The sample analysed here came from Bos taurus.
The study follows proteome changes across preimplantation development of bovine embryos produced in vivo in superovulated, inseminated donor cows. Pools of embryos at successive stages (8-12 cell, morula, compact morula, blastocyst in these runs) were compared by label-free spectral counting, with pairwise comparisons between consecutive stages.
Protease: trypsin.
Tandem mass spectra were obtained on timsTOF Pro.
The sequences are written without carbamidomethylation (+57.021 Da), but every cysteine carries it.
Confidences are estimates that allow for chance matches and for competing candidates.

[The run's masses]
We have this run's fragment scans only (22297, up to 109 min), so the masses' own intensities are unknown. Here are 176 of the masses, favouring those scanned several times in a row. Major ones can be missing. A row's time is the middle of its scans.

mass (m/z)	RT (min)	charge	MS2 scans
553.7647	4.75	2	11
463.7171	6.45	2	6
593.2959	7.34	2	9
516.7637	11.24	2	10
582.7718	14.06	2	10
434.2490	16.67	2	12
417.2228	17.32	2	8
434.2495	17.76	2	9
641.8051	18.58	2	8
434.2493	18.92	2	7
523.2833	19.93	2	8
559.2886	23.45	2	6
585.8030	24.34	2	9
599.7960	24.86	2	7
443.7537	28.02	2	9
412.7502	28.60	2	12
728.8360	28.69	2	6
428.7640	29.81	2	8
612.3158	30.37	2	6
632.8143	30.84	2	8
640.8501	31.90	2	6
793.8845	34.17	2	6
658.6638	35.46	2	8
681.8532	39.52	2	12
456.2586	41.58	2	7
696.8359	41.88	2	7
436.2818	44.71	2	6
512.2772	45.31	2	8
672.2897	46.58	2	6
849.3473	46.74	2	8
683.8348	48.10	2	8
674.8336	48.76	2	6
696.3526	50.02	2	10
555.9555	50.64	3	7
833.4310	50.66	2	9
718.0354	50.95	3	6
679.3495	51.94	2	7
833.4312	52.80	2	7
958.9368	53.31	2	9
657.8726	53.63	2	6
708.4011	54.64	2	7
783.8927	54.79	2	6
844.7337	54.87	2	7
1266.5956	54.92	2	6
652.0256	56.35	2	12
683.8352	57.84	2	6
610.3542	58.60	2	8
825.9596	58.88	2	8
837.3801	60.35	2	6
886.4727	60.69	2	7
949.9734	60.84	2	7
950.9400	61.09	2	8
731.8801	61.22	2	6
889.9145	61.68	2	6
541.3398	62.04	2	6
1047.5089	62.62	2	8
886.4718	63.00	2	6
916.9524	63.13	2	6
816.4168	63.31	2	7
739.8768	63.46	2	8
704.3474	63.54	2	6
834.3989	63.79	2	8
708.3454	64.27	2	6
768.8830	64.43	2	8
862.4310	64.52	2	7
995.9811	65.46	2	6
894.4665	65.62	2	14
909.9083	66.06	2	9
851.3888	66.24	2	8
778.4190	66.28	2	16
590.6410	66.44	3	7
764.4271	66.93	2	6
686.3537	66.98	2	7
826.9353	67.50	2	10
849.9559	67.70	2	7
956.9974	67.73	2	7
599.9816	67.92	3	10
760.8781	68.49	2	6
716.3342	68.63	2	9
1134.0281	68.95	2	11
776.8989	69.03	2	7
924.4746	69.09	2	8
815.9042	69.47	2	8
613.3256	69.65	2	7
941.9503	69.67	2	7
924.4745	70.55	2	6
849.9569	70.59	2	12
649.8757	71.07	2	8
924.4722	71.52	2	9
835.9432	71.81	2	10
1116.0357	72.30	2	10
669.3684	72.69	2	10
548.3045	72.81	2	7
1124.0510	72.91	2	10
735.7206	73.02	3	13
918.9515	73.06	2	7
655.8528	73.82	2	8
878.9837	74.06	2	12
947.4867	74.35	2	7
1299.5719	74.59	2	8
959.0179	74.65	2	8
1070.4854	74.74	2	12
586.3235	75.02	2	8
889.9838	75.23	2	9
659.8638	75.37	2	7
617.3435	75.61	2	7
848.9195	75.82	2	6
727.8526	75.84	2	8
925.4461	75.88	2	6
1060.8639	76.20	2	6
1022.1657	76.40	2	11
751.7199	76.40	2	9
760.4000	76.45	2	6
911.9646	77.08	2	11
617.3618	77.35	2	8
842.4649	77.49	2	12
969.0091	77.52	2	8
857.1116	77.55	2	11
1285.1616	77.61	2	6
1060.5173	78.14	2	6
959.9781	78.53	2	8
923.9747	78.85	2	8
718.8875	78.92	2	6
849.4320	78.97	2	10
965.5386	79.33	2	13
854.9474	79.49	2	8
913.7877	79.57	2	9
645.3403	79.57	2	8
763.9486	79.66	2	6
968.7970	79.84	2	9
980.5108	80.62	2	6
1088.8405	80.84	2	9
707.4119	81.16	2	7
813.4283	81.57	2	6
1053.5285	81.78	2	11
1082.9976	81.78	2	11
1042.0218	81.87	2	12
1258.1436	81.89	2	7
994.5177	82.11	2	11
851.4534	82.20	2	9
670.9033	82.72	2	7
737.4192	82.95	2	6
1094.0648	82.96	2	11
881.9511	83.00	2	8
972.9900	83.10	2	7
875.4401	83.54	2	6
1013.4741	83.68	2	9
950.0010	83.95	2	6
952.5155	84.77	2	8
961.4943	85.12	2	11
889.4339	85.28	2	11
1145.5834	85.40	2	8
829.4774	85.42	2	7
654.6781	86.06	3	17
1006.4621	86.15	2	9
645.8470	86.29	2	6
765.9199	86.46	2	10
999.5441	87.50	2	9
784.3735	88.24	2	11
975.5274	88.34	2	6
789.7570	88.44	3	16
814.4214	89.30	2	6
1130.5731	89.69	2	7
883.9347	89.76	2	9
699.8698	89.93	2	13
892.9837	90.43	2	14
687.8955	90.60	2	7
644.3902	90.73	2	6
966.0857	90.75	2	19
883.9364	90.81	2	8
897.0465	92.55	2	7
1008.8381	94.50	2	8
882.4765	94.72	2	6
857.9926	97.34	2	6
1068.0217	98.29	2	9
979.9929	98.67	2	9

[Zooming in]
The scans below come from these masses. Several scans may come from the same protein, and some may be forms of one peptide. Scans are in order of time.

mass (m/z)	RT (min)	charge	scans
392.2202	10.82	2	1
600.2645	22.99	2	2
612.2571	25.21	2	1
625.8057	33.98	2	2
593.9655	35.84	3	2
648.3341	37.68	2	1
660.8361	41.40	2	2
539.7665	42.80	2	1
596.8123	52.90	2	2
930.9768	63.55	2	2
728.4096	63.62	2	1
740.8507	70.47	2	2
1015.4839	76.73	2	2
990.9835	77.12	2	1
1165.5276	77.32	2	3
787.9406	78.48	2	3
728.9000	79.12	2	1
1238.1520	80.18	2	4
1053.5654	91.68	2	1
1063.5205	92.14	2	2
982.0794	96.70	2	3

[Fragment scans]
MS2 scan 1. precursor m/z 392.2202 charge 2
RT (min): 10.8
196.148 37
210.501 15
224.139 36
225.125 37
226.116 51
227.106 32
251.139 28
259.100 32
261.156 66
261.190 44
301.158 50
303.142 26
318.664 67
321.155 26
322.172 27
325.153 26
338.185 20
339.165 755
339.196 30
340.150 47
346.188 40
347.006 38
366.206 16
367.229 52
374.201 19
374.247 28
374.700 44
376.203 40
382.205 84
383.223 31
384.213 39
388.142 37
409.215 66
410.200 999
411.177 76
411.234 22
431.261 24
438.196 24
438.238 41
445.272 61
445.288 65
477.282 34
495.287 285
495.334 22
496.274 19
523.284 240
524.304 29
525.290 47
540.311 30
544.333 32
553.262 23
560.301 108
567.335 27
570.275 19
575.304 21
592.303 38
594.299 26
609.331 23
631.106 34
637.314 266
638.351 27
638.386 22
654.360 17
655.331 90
Suggested sequence: unassigned

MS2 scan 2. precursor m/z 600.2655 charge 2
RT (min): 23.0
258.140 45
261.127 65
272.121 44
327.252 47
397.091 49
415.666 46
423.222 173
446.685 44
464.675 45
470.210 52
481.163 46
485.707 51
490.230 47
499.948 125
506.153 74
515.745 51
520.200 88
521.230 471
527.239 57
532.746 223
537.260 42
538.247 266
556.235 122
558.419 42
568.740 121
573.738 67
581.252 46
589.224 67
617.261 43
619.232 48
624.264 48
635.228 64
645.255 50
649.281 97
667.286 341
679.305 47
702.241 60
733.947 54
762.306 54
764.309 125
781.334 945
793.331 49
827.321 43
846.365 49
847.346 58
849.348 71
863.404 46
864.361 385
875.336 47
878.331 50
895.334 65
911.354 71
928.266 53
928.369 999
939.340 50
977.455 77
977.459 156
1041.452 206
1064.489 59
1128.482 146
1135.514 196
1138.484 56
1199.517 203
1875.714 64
Suggested sequence: ASLM(ox)NEDFEK, probability 0.99
Ion assignments:
423.222 y3
538.247 y4
667.286 y5
781.334 y6
928.369 y7
1041.452 y8
521.230 y8^2
1128.482 y9
258.140 y2-18
649.281 y5-18
764.309 y6-17
977.455 y8-64
1064.489 y9-64
556.235 y9-17^2
645.255 b6-17
1199.517 prec
261.127 int(LM(ox))
506.153 int(M(ox)NED)

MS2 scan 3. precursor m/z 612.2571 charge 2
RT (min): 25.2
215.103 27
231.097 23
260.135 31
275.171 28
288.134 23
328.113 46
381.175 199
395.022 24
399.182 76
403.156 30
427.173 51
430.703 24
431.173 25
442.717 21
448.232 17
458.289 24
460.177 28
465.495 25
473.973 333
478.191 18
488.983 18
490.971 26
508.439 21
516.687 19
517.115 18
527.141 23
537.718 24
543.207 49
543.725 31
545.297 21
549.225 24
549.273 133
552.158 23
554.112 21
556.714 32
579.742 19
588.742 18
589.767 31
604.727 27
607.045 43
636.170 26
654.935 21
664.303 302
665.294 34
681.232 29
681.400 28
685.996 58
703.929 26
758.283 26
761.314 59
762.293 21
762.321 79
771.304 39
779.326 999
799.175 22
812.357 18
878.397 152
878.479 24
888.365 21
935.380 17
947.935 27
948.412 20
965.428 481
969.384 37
Suggested sequence: EESVDDTWSR, probability 0.99
Ion assignments:
448.232 y3
549.273 y4
664.303 y5
779.326 y6
878.397 y7
965.428 y8
761.314 y6-18
762.293 y6-17
430.703 y7-18^2
948.412 y8-17
328.113 b3-18
758.283 b7-18
231.097 a2
215.103 int(VD)
288.134 int(TW)
403.156 int(DTW)
431.173 int(ESVD)

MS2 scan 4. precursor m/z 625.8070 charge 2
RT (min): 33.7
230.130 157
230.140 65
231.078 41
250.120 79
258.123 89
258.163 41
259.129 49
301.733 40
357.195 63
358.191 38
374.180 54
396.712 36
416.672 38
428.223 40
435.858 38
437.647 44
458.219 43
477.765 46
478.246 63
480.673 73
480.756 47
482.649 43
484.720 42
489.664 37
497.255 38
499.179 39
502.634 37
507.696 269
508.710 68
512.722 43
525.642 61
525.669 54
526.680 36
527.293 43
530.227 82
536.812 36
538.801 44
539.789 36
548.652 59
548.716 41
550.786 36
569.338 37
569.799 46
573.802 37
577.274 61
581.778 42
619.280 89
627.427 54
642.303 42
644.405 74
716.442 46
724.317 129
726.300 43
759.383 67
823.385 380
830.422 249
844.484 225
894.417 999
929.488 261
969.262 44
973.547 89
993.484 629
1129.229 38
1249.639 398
Suggested sequence: AWVAVM(ox)TEAEK, probability 0.99
Ion assignments:
577.274 y5
724.317 y6
823.385 y7
894.417 y8
993.484 y9
497.255 y9^2
258.123 b2
357.195 b3
428.223 b4
527.293 b5
259.129 y2-17
458.219 y4-18
759.383 y7-64
830.422 y8-64
929.488 y9-64
581.778 y10-17^2
230.130 a2

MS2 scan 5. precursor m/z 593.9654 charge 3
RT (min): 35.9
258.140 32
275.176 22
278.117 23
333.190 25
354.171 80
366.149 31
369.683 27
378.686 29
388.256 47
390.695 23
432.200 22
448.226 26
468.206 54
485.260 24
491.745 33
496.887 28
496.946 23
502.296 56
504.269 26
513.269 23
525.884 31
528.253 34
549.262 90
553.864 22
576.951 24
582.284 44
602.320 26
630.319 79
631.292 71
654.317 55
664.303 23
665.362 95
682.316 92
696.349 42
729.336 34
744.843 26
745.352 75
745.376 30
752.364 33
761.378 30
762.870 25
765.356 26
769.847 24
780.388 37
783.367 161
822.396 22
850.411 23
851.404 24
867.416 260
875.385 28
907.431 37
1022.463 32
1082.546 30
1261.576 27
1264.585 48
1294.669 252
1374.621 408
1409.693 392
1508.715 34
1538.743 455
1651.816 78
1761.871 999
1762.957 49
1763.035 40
Suggested sequence: QLEDGRTLSDYNIQK, probability 0.99
Ion assignments:
275.176 y2
388.256 y3
502.296 y4
665.362 y5
333.190 y5^2
780.388 y6
390.695 y6^2
867.416 y7
1294.669 y11
1409.693 y12
1538.743 y13
1651.816 y14
258.140 y2-17
696.349 y12-18^2
354.171 b3-17
468.206 b4-18
682.316 b6-17
783.367 b7-17
491.745 b9-18^2
549.262 b10-18^2
1261.576 b11-17
631.292 b11-17^2
1374.621 b12-18
744.843 b13-17^2

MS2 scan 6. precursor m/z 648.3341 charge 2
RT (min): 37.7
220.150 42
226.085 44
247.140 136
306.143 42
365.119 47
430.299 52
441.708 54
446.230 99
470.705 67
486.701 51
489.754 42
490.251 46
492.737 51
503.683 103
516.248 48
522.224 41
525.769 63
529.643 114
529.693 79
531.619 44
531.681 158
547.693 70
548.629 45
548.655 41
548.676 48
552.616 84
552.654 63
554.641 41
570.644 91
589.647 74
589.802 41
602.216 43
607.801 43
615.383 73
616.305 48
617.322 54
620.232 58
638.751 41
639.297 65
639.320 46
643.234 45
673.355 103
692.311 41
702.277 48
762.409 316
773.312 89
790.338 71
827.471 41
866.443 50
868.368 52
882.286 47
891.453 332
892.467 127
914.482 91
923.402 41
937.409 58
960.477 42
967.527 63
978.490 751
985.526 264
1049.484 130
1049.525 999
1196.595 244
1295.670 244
Suggested sequence: VFASEM(ox)NAGIIK, probability 0.99
Ion assignments:
430.299 y4
615.383 y6
762.409 y7
891.453 y8
446.230 y8^2
978.490 y9
489.754 y9^2
1049.525 y10
1196.595 y11
247.140 b2
923.402 b9
960.477 y9-18
985.526 y10-64
589.802 y11-18^2
516.248 b5-18
639.320 prec-18^2
306.143 int(FAS)
490.251 y9^2 13C

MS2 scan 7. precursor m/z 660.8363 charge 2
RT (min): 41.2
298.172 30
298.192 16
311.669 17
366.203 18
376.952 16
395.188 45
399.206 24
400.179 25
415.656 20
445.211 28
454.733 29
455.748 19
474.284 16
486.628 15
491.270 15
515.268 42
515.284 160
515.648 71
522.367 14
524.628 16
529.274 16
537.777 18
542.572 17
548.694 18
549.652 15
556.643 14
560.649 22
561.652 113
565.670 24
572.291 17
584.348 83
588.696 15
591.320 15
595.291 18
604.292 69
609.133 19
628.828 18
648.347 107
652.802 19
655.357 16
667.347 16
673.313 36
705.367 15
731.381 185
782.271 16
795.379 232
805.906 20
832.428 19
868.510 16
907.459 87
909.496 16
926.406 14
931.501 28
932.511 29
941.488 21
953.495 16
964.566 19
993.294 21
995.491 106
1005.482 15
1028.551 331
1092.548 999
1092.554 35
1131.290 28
Suggested sequence: IDPSIM(ox)GGM(ox)IVR, probability 0.99
Ion assignments:
591.320 y5
648.347 y6
795.379 y7
454.733 y8^2
995.491 y9
1092.554 y10
604.292 y11^2
673.313 b6
584.348 y6-64
731.381 y7-64
931.501 y9-64
1028.551 y10-64
537.777 y10-18^2
572.291 y11-64^2
595.291 y11-18^2
395.188 b4-18
298.172 a3
628.828 prec-64^2
445.211 int(PSIM(ox))
932.511 y9-64 13C

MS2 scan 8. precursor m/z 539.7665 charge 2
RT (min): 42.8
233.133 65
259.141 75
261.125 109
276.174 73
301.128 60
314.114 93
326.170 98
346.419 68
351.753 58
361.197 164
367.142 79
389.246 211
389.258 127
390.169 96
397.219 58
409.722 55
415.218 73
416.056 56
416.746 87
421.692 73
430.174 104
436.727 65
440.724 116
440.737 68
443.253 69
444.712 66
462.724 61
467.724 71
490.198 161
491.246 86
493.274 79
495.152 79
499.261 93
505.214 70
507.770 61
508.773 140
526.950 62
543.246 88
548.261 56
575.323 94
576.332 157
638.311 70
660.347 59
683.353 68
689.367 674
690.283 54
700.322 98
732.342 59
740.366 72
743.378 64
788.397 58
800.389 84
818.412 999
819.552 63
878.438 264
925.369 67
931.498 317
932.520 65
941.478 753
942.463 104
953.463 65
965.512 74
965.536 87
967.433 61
Suggested sequence: M(ox)LENWITR, probability 0.99
Ion assignments:
389.246 y3
575.323 y4
689.367 y5
818.412 y6
931.498 y7
261.125 b2
390.169 b3
690.283 b5
259.141 y2-17
800.389 y6-18
326.170 b3-64
233.133 a2
507.770 prec-64^2

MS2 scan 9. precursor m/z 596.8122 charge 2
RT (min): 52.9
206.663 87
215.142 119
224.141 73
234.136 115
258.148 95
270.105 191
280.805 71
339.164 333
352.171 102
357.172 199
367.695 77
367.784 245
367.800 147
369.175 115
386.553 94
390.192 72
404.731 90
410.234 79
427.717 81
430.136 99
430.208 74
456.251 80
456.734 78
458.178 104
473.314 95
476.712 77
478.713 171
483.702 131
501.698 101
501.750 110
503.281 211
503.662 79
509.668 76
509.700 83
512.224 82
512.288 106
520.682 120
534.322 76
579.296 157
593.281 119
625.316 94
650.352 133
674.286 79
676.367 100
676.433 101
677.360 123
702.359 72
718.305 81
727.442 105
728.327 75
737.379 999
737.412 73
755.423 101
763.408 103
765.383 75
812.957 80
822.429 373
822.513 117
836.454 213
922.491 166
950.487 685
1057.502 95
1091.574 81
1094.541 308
Suggested sequence: ELNVSFINEK, probability 0.99
Ion assignments:
390.192 y3
503.281 y4
650.352 y5
737.379 y6
836.454 y7
950.487 y8
357.172 b3
456.251 b4
258.148 y2-18
339.164 b3-18
215.142 a2

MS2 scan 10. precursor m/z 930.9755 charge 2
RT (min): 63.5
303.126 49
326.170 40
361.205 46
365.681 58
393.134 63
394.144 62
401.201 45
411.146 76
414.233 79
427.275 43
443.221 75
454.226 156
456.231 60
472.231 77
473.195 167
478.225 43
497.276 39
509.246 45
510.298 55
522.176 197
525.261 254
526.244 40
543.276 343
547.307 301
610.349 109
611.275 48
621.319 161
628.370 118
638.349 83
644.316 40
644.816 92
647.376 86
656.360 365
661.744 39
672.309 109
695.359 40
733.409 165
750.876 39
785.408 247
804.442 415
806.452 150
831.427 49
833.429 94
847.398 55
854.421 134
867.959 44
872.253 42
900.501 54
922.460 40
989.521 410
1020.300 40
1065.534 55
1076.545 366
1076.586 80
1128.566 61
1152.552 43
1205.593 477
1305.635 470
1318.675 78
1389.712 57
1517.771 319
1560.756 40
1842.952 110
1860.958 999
Suggested sequence: ETLQALESGQASVDAITK, probability 0.99
Ion assignments:
547.307 y5
733.409 y7
804.442 y8
989.521 y10
1076.545 y11
1205.593 y12
1318.675 y13
1389.712 y14
695.359 y14^2
1517.771 y15
472.231 b4
543.276 b5
656.360 b6
785.408 b7
1128.566 b11
628.370 y6-18
750.876 y15-17^2
326.170 b3-18
454.226 b4-18
525.261 b5-18
526.244 b5-17
638.349 b6-18
854.421 b8-18
922.460 prec-17^2
401.201 int(ALES)
414.233 int(TLQA)

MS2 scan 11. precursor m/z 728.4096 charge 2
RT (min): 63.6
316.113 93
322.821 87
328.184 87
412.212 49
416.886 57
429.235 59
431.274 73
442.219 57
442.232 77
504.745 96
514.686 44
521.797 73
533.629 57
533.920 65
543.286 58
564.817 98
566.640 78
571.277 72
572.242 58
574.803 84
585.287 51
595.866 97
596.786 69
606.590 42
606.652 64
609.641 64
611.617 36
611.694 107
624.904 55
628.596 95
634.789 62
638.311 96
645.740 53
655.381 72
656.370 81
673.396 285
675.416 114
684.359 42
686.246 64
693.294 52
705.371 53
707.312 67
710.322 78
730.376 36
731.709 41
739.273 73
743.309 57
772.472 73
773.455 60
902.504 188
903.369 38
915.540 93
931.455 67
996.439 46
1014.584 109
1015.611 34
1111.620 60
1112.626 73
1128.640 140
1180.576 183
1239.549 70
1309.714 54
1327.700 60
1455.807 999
Suggested sequence: DVLNLEVLEQRK, probability 0.99
Ion assignments:
431.274 y3
673.396 y5
772.472 y6
1014.584 y8
1128.640 y9
564.817 y9^2
328.184 b3
442.232 b4
684.359 b6
1309.714 b11
543.286 y4-17
655.381 y5-18
656.370 y5-17
1111.620 y9-17
1112.626 y9-17 13C

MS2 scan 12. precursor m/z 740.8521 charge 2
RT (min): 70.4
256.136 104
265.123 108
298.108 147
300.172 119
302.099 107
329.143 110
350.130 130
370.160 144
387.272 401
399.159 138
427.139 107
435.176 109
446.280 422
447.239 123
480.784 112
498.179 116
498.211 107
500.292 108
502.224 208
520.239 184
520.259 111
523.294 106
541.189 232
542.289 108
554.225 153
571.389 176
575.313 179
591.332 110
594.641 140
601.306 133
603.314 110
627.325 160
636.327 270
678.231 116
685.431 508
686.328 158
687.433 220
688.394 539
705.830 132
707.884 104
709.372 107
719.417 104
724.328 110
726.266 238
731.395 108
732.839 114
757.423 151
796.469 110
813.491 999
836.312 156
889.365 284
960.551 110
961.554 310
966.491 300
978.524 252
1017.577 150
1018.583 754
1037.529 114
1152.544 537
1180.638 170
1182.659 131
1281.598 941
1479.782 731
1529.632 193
Suggested sequence: AQEDADYIEWLK, probability 0.99
Ion assignments:
446.280 y3
575.313 y4
688.394 y5
966.491 y7
1037.529 y8
1152.544 y9
1281.598 y10
329.143 b3
427.139 b4-17
498.179 b5-17
889.365 b8-17
302.099 int(DAD)
Probably mixed in: LGEYGFQNALIVR, charge 2, m/z 740.40; its peaks: y3 387.272, b5 520.239, y5 571.389, y6 685.431, y7 813.491, y9 1017.577, y10 1180.638

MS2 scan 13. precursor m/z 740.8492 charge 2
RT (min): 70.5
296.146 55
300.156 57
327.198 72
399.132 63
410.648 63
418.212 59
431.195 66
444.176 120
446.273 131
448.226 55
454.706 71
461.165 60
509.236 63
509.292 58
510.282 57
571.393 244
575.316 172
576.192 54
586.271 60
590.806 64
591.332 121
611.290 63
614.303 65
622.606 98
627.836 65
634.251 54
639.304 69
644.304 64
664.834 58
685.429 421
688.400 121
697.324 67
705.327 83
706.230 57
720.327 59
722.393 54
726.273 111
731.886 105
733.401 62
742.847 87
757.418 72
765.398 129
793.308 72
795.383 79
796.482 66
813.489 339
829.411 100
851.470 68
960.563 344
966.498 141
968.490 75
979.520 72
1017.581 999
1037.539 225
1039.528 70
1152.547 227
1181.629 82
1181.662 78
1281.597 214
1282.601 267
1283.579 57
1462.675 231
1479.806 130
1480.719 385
Same precursor as scan 12 and at about the same time. The peaks in common include that scan's y3, y4, y5, y7, y8, y9 and y10.
Suggested sequence: AQEDADYIEWLK, probability 0.99
Ion assignments:
446.273 y3
575.316 y4
688.400 y5
851.470 y6
966.498 y7
1037.539 y8
1152.547 y9
1281.597 y10
705.327 y11^2
444.176 b4
793.308 b7
1282.601 y10 13C
Probably mixed in: LGEYGFQNALIVR, charge 2, m/z 740.40; its peaks: b3 300.156, y5 571.393, y6 685.429, y7 813.489, y8 960.563, y9 1017.581

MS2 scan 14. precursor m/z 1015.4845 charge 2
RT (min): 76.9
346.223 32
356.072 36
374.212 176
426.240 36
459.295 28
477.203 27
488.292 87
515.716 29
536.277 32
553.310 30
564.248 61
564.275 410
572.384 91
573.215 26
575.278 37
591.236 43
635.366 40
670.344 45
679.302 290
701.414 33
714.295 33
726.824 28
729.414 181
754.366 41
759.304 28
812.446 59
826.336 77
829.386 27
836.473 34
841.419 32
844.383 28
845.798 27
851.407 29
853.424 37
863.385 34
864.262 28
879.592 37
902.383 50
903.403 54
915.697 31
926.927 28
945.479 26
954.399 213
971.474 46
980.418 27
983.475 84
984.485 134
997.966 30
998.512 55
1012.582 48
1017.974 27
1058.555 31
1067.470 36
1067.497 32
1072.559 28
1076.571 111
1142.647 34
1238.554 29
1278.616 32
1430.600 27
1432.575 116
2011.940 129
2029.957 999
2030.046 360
Suggested sequence: LLMLIEM(diox)SLQM(ox)DPEYR, probability 0.30; alternatively LLM(diox)LIEMSLQM(ox)DPEYR, probability 0.05
Same sequence; the site is what is uncertain.
Ion assignments under the best match:
564.275 y4
679.302 y5
826.336 y6
954.399 y7
1067.470 y8
1076.571 b9
945.479 b8-18
1058.555 b9-18
2029.957 prec

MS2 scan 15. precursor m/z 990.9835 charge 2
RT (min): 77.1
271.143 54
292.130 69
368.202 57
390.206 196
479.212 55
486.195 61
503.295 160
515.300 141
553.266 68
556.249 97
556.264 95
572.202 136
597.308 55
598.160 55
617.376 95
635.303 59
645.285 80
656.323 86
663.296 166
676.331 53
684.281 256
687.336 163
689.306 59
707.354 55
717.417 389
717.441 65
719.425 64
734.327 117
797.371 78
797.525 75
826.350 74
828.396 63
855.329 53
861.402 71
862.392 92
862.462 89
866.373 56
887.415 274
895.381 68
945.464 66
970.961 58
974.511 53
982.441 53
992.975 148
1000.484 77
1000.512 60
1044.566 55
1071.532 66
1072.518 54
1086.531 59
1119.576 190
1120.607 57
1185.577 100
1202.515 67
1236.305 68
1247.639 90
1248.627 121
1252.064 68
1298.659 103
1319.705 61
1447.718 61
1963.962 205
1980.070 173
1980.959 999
Suggested sequence: ELYQEAQECLTLLSQR, probability 0.90
Ion assignments:
390.206 y3
503.295 y4
717.417 y6
1119.576 y9
1247.639 y10
1447.718 y12
663.296 b5
734.327 b6
862.392 b7
861.402 y14-17^2
645.285 b5-18
635.303 a5
1980.959 prec

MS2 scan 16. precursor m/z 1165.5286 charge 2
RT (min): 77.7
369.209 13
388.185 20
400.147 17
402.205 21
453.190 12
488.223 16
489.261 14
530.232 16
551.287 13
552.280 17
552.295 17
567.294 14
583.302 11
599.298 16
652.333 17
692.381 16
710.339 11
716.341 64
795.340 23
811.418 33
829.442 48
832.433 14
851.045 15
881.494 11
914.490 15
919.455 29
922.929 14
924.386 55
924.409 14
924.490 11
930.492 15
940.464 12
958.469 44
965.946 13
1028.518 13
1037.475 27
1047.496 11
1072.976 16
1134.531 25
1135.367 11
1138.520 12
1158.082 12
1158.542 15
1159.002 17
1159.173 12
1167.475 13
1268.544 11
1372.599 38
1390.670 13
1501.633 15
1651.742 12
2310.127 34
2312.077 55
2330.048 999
Suggested sequence: SVVDSLDIESM(ox)TIEDEYSGPK, probability 0.90
Ion assignments:
551.287 y5
795.340 y7
924.386 y8
1037.475 y9
1138.520 y10
1372.599 y12
1501.633 y13
716.341 b7
829.442 b8
958.469 b9
1268.544 y11-17
583.302 b6-18
811.418 b8-18
940.464 b9-18
2330.048 prec

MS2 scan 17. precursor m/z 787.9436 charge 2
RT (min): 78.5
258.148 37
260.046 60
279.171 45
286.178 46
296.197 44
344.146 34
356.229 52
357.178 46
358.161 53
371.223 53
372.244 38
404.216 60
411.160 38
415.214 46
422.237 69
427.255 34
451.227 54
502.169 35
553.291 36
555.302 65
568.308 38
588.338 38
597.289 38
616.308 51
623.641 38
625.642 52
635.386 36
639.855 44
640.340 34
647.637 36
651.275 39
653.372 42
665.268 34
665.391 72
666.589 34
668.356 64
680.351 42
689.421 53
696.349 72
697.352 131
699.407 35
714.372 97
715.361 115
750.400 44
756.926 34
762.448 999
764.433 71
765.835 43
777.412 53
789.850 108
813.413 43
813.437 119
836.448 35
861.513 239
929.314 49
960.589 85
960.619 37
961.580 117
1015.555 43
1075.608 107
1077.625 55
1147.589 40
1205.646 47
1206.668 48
Suggested sequence: GSLLEDVVPPINPPK, probability 0.99
Ion assignments:
665.391 y6
762.448 y7
861.513 y8
960.589 y9
1075.608 y10
258.148 b3
371.223 b4
714.372 b7
813.437 b8
597.289 b6-18
696.349 b7-18
296.197 int(VVP)
344.146 int(EDV)
358.161 int(LED)
422.237 int(PPIN)

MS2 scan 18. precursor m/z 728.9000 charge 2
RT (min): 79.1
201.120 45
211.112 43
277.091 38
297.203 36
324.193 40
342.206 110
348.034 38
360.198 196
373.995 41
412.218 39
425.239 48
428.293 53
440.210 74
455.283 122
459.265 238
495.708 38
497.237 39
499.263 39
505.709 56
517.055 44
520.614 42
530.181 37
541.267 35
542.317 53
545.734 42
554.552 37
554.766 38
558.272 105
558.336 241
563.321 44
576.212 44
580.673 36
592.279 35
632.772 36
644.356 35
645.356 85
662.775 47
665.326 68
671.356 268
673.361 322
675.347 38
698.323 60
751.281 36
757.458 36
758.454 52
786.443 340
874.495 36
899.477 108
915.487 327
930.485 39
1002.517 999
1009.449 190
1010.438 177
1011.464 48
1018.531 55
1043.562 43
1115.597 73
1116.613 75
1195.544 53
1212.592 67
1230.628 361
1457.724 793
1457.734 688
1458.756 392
Suggested sequence: LLDISELDVVGAGR, probability 0.99
Ion assignments:
360.198 y4
459.265 y5
558.336 y6
673.361 y7
786.443 y8
915.487 y9
1002.517 y10
1115.597 y11
1230.628 y12
342.206 b3
455.283 b4
542.317 b5
671.356 b6
899.477 b8
324.193 b3-18

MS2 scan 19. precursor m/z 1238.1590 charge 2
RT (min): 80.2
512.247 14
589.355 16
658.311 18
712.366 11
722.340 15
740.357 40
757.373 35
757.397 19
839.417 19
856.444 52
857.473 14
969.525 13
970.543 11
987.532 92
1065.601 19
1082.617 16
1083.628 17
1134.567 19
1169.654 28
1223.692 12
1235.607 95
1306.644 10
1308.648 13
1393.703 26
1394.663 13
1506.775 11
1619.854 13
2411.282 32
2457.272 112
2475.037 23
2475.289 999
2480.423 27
Suggested sequence: LNSNTQVVLLSATM(ox)PSDVLEVTK, probability 0.90
Ion assignments:
589.355 y5
987.532 y9
1134.567 y10
1235.607 y11
1306.644 y12
1393.703 y13
1506.775 y14
1619.854 y15
658.311 b6
757.373 b7
856.444 b8
969.525 b9
1082.617 b10
1169.654 b11
512.247 b5-18
740.357 b7-17
839.417 b8-17
1065.601 b10-17
2475.289 prec
1083.628 b10 13C

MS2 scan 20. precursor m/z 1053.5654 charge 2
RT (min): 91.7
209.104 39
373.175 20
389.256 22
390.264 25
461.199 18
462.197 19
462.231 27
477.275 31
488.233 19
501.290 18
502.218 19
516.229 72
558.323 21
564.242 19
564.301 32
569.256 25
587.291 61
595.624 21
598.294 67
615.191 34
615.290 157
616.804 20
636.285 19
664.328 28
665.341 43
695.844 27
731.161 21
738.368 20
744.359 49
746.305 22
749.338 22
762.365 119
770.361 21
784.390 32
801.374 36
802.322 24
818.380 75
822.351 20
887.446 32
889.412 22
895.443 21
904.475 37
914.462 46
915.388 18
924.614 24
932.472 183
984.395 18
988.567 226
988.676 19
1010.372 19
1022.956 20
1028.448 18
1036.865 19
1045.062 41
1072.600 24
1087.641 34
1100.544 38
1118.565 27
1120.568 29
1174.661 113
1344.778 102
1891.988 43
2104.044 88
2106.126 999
Suggested sequence: LTGEDVFGISVPLITSTTGAK, probability 0.99
Ion assignments:
477.275 y5
564.301 y6
665.341 y7
988.567 y10
1087.641 y11
1174.661 y12
1344.778 y14
1891.988 y19
516.229 b5
615.290 b6
762.365 b7
932.472 b9
1118.565 b11
744.359 b7-18
801.374 b8-18
914.462 b9-18
1100.544 b11-18
488.233 a5
904.475 a9
1045.062 prec-17^2
2106.126 prec

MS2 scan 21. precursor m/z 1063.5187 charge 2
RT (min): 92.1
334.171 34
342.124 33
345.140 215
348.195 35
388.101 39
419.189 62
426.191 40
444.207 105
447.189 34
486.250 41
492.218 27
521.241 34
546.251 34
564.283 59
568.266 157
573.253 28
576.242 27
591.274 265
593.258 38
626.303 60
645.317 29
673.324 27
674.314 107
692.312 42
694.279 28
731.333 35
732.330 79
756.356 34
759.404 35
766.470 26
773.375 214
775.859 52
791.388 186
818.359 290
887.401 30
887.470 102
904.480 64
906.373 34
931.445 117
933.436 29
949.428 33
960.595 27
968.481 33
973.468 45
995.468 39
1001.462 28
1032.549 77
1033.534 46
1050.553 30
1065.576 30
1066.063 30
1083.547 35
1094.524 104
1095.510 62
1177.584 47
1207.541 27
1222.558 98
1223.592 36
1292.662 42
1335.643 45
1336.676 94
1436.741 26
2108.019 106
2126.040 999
Suggested sequence: TQDVFTVIQYISYNSYGK, probability 0.99
Ion assignments:
568.266 y5
731.333 y6
818.359 y7
931.445 y8
1094.524 y9
1222.558 y10
1335.643 y11
345.140 b3
444.207 b4
591.274 b5
692.312 b6
791.388 b7
904.480 b8
1032.549 b9
426.191 b4-18
573.253 b5-18
674.314 b6-18
773.375 b7-18
1177.584 b10-18
2126.040 prec

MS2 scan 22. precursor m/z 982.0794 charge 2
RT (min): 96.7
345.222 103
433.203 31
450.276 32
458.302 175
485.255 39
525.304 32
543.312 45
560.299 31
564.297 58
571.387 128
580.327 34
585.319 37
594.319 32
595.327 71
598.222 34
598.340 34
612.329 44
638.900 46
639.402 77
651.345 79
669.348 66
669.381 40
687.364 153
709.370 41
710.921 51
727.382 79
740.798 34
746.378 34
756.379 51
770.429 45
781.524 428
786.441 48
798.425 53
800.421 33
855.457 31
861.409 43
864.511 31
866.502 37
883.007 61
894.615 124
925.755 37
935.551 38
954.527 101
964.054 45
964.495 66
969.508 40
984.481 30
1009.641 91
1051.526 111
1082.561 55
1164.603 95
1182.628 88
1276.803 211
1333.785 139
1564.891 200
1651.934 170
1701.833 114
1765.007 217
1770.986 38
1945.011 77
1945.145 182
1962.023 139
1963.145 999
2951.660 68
Suggested sequence: VVLSSGSGPGLDLPLILGLR, probability 0.99
Ion assignments:
345.222 y3
458.302 y4
571.387 y5
781.524 y7
894.615 y8
1009.641 y9
1276.803 y12
638.900 y12^2
710.921 y14^2
1564.891 y16
1651.934 y17
1765.007 y18
883.007 y18^2
543.312 b6
687.364 b8
954.527 b11
1182.628 b13
525.304 b6-18
612.329 b7-18
669.348 b8-18
1051.526 b12-18
1164.603 b13-18
1963.145 prec
Probably mixed in: ELLELEALSTAVESTGTAK, charge 2, m/z 981.51; its peaks: b4 485.255, y6 564.297, b5 598.340, b6 727.382, y10 964.495

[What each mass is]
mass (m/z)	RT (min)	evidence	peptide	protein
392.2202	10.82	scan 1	unassigned	-
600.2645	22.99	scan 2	ASLM(ox)NEDFEK	PACSIN2
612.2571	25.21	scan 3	EESVDDTWSR	a variant or close relative of ENPEP
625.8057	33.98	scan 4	AWVAVM(ox)TEAEK	PACSIN2
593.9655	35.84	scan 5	QLEDGRTLSDYNIQK	UBA52 (or a close relative)
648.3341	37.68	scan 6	VFASEM(ox)NAGIIK	LARS1
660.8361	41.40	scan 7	IDPSIM(ox)GGM(ox)IVR	ATP5PO
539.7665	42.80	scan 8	M(ox)LENWITR	ENPEP
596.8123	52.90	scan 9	ELNVSFINEK	PCYT1B
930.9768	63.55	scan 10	ETLQALESGQASVDAITK	EPPK1
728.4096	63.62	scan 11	DVLNLEVLEQRK	SHTN1
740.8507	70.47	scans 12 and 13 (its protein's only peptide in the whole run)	AQEDADYIEWLK	KRI1 (rests on one peptide)
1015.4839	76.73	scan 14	LLMLIEM(diox)SLQM(ox)DPEYR (only a guess)	NSF, if the peptide is right
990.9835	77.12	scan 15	ELYQEAQECLTLLSQR	MTX1
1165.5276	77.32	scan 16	SVVDSLDIESM(ox)TIEDEYSGPK	PPP5C
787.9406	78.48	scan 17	GSLLEDVVPPINPPK	CLGN
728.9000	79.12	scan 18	LLDISELDVVGAGR	NELFA
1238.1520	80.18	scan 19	LNSNTQVVLLSATM(ox)PSDVLEVTK	EIF4A1
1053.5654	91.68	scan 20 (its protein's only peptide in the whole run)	LTGEDVFGISVPLITSTTGAK	YARS2 (rests on one peptide)
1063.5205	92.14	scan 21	TQDVFTVIQYISYNSYGK	ENPEP
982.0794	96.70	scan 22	VVLSSGSGPGLDLPLILGLR	SHBG

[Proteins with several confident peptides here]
- Scans 2 and 4: 2 peptides of Protein kinase C and casein kinase substrate in neurons 2 (PACSIN2, Q1RMR9). These scans cover residues 82-92 and 102-111 of its 486 residues.
- Scans 3, 8 and 21: 3 peptides of Glutamyl aminopeptidase (ENPEP, Q32LQ0) or of its close relatives.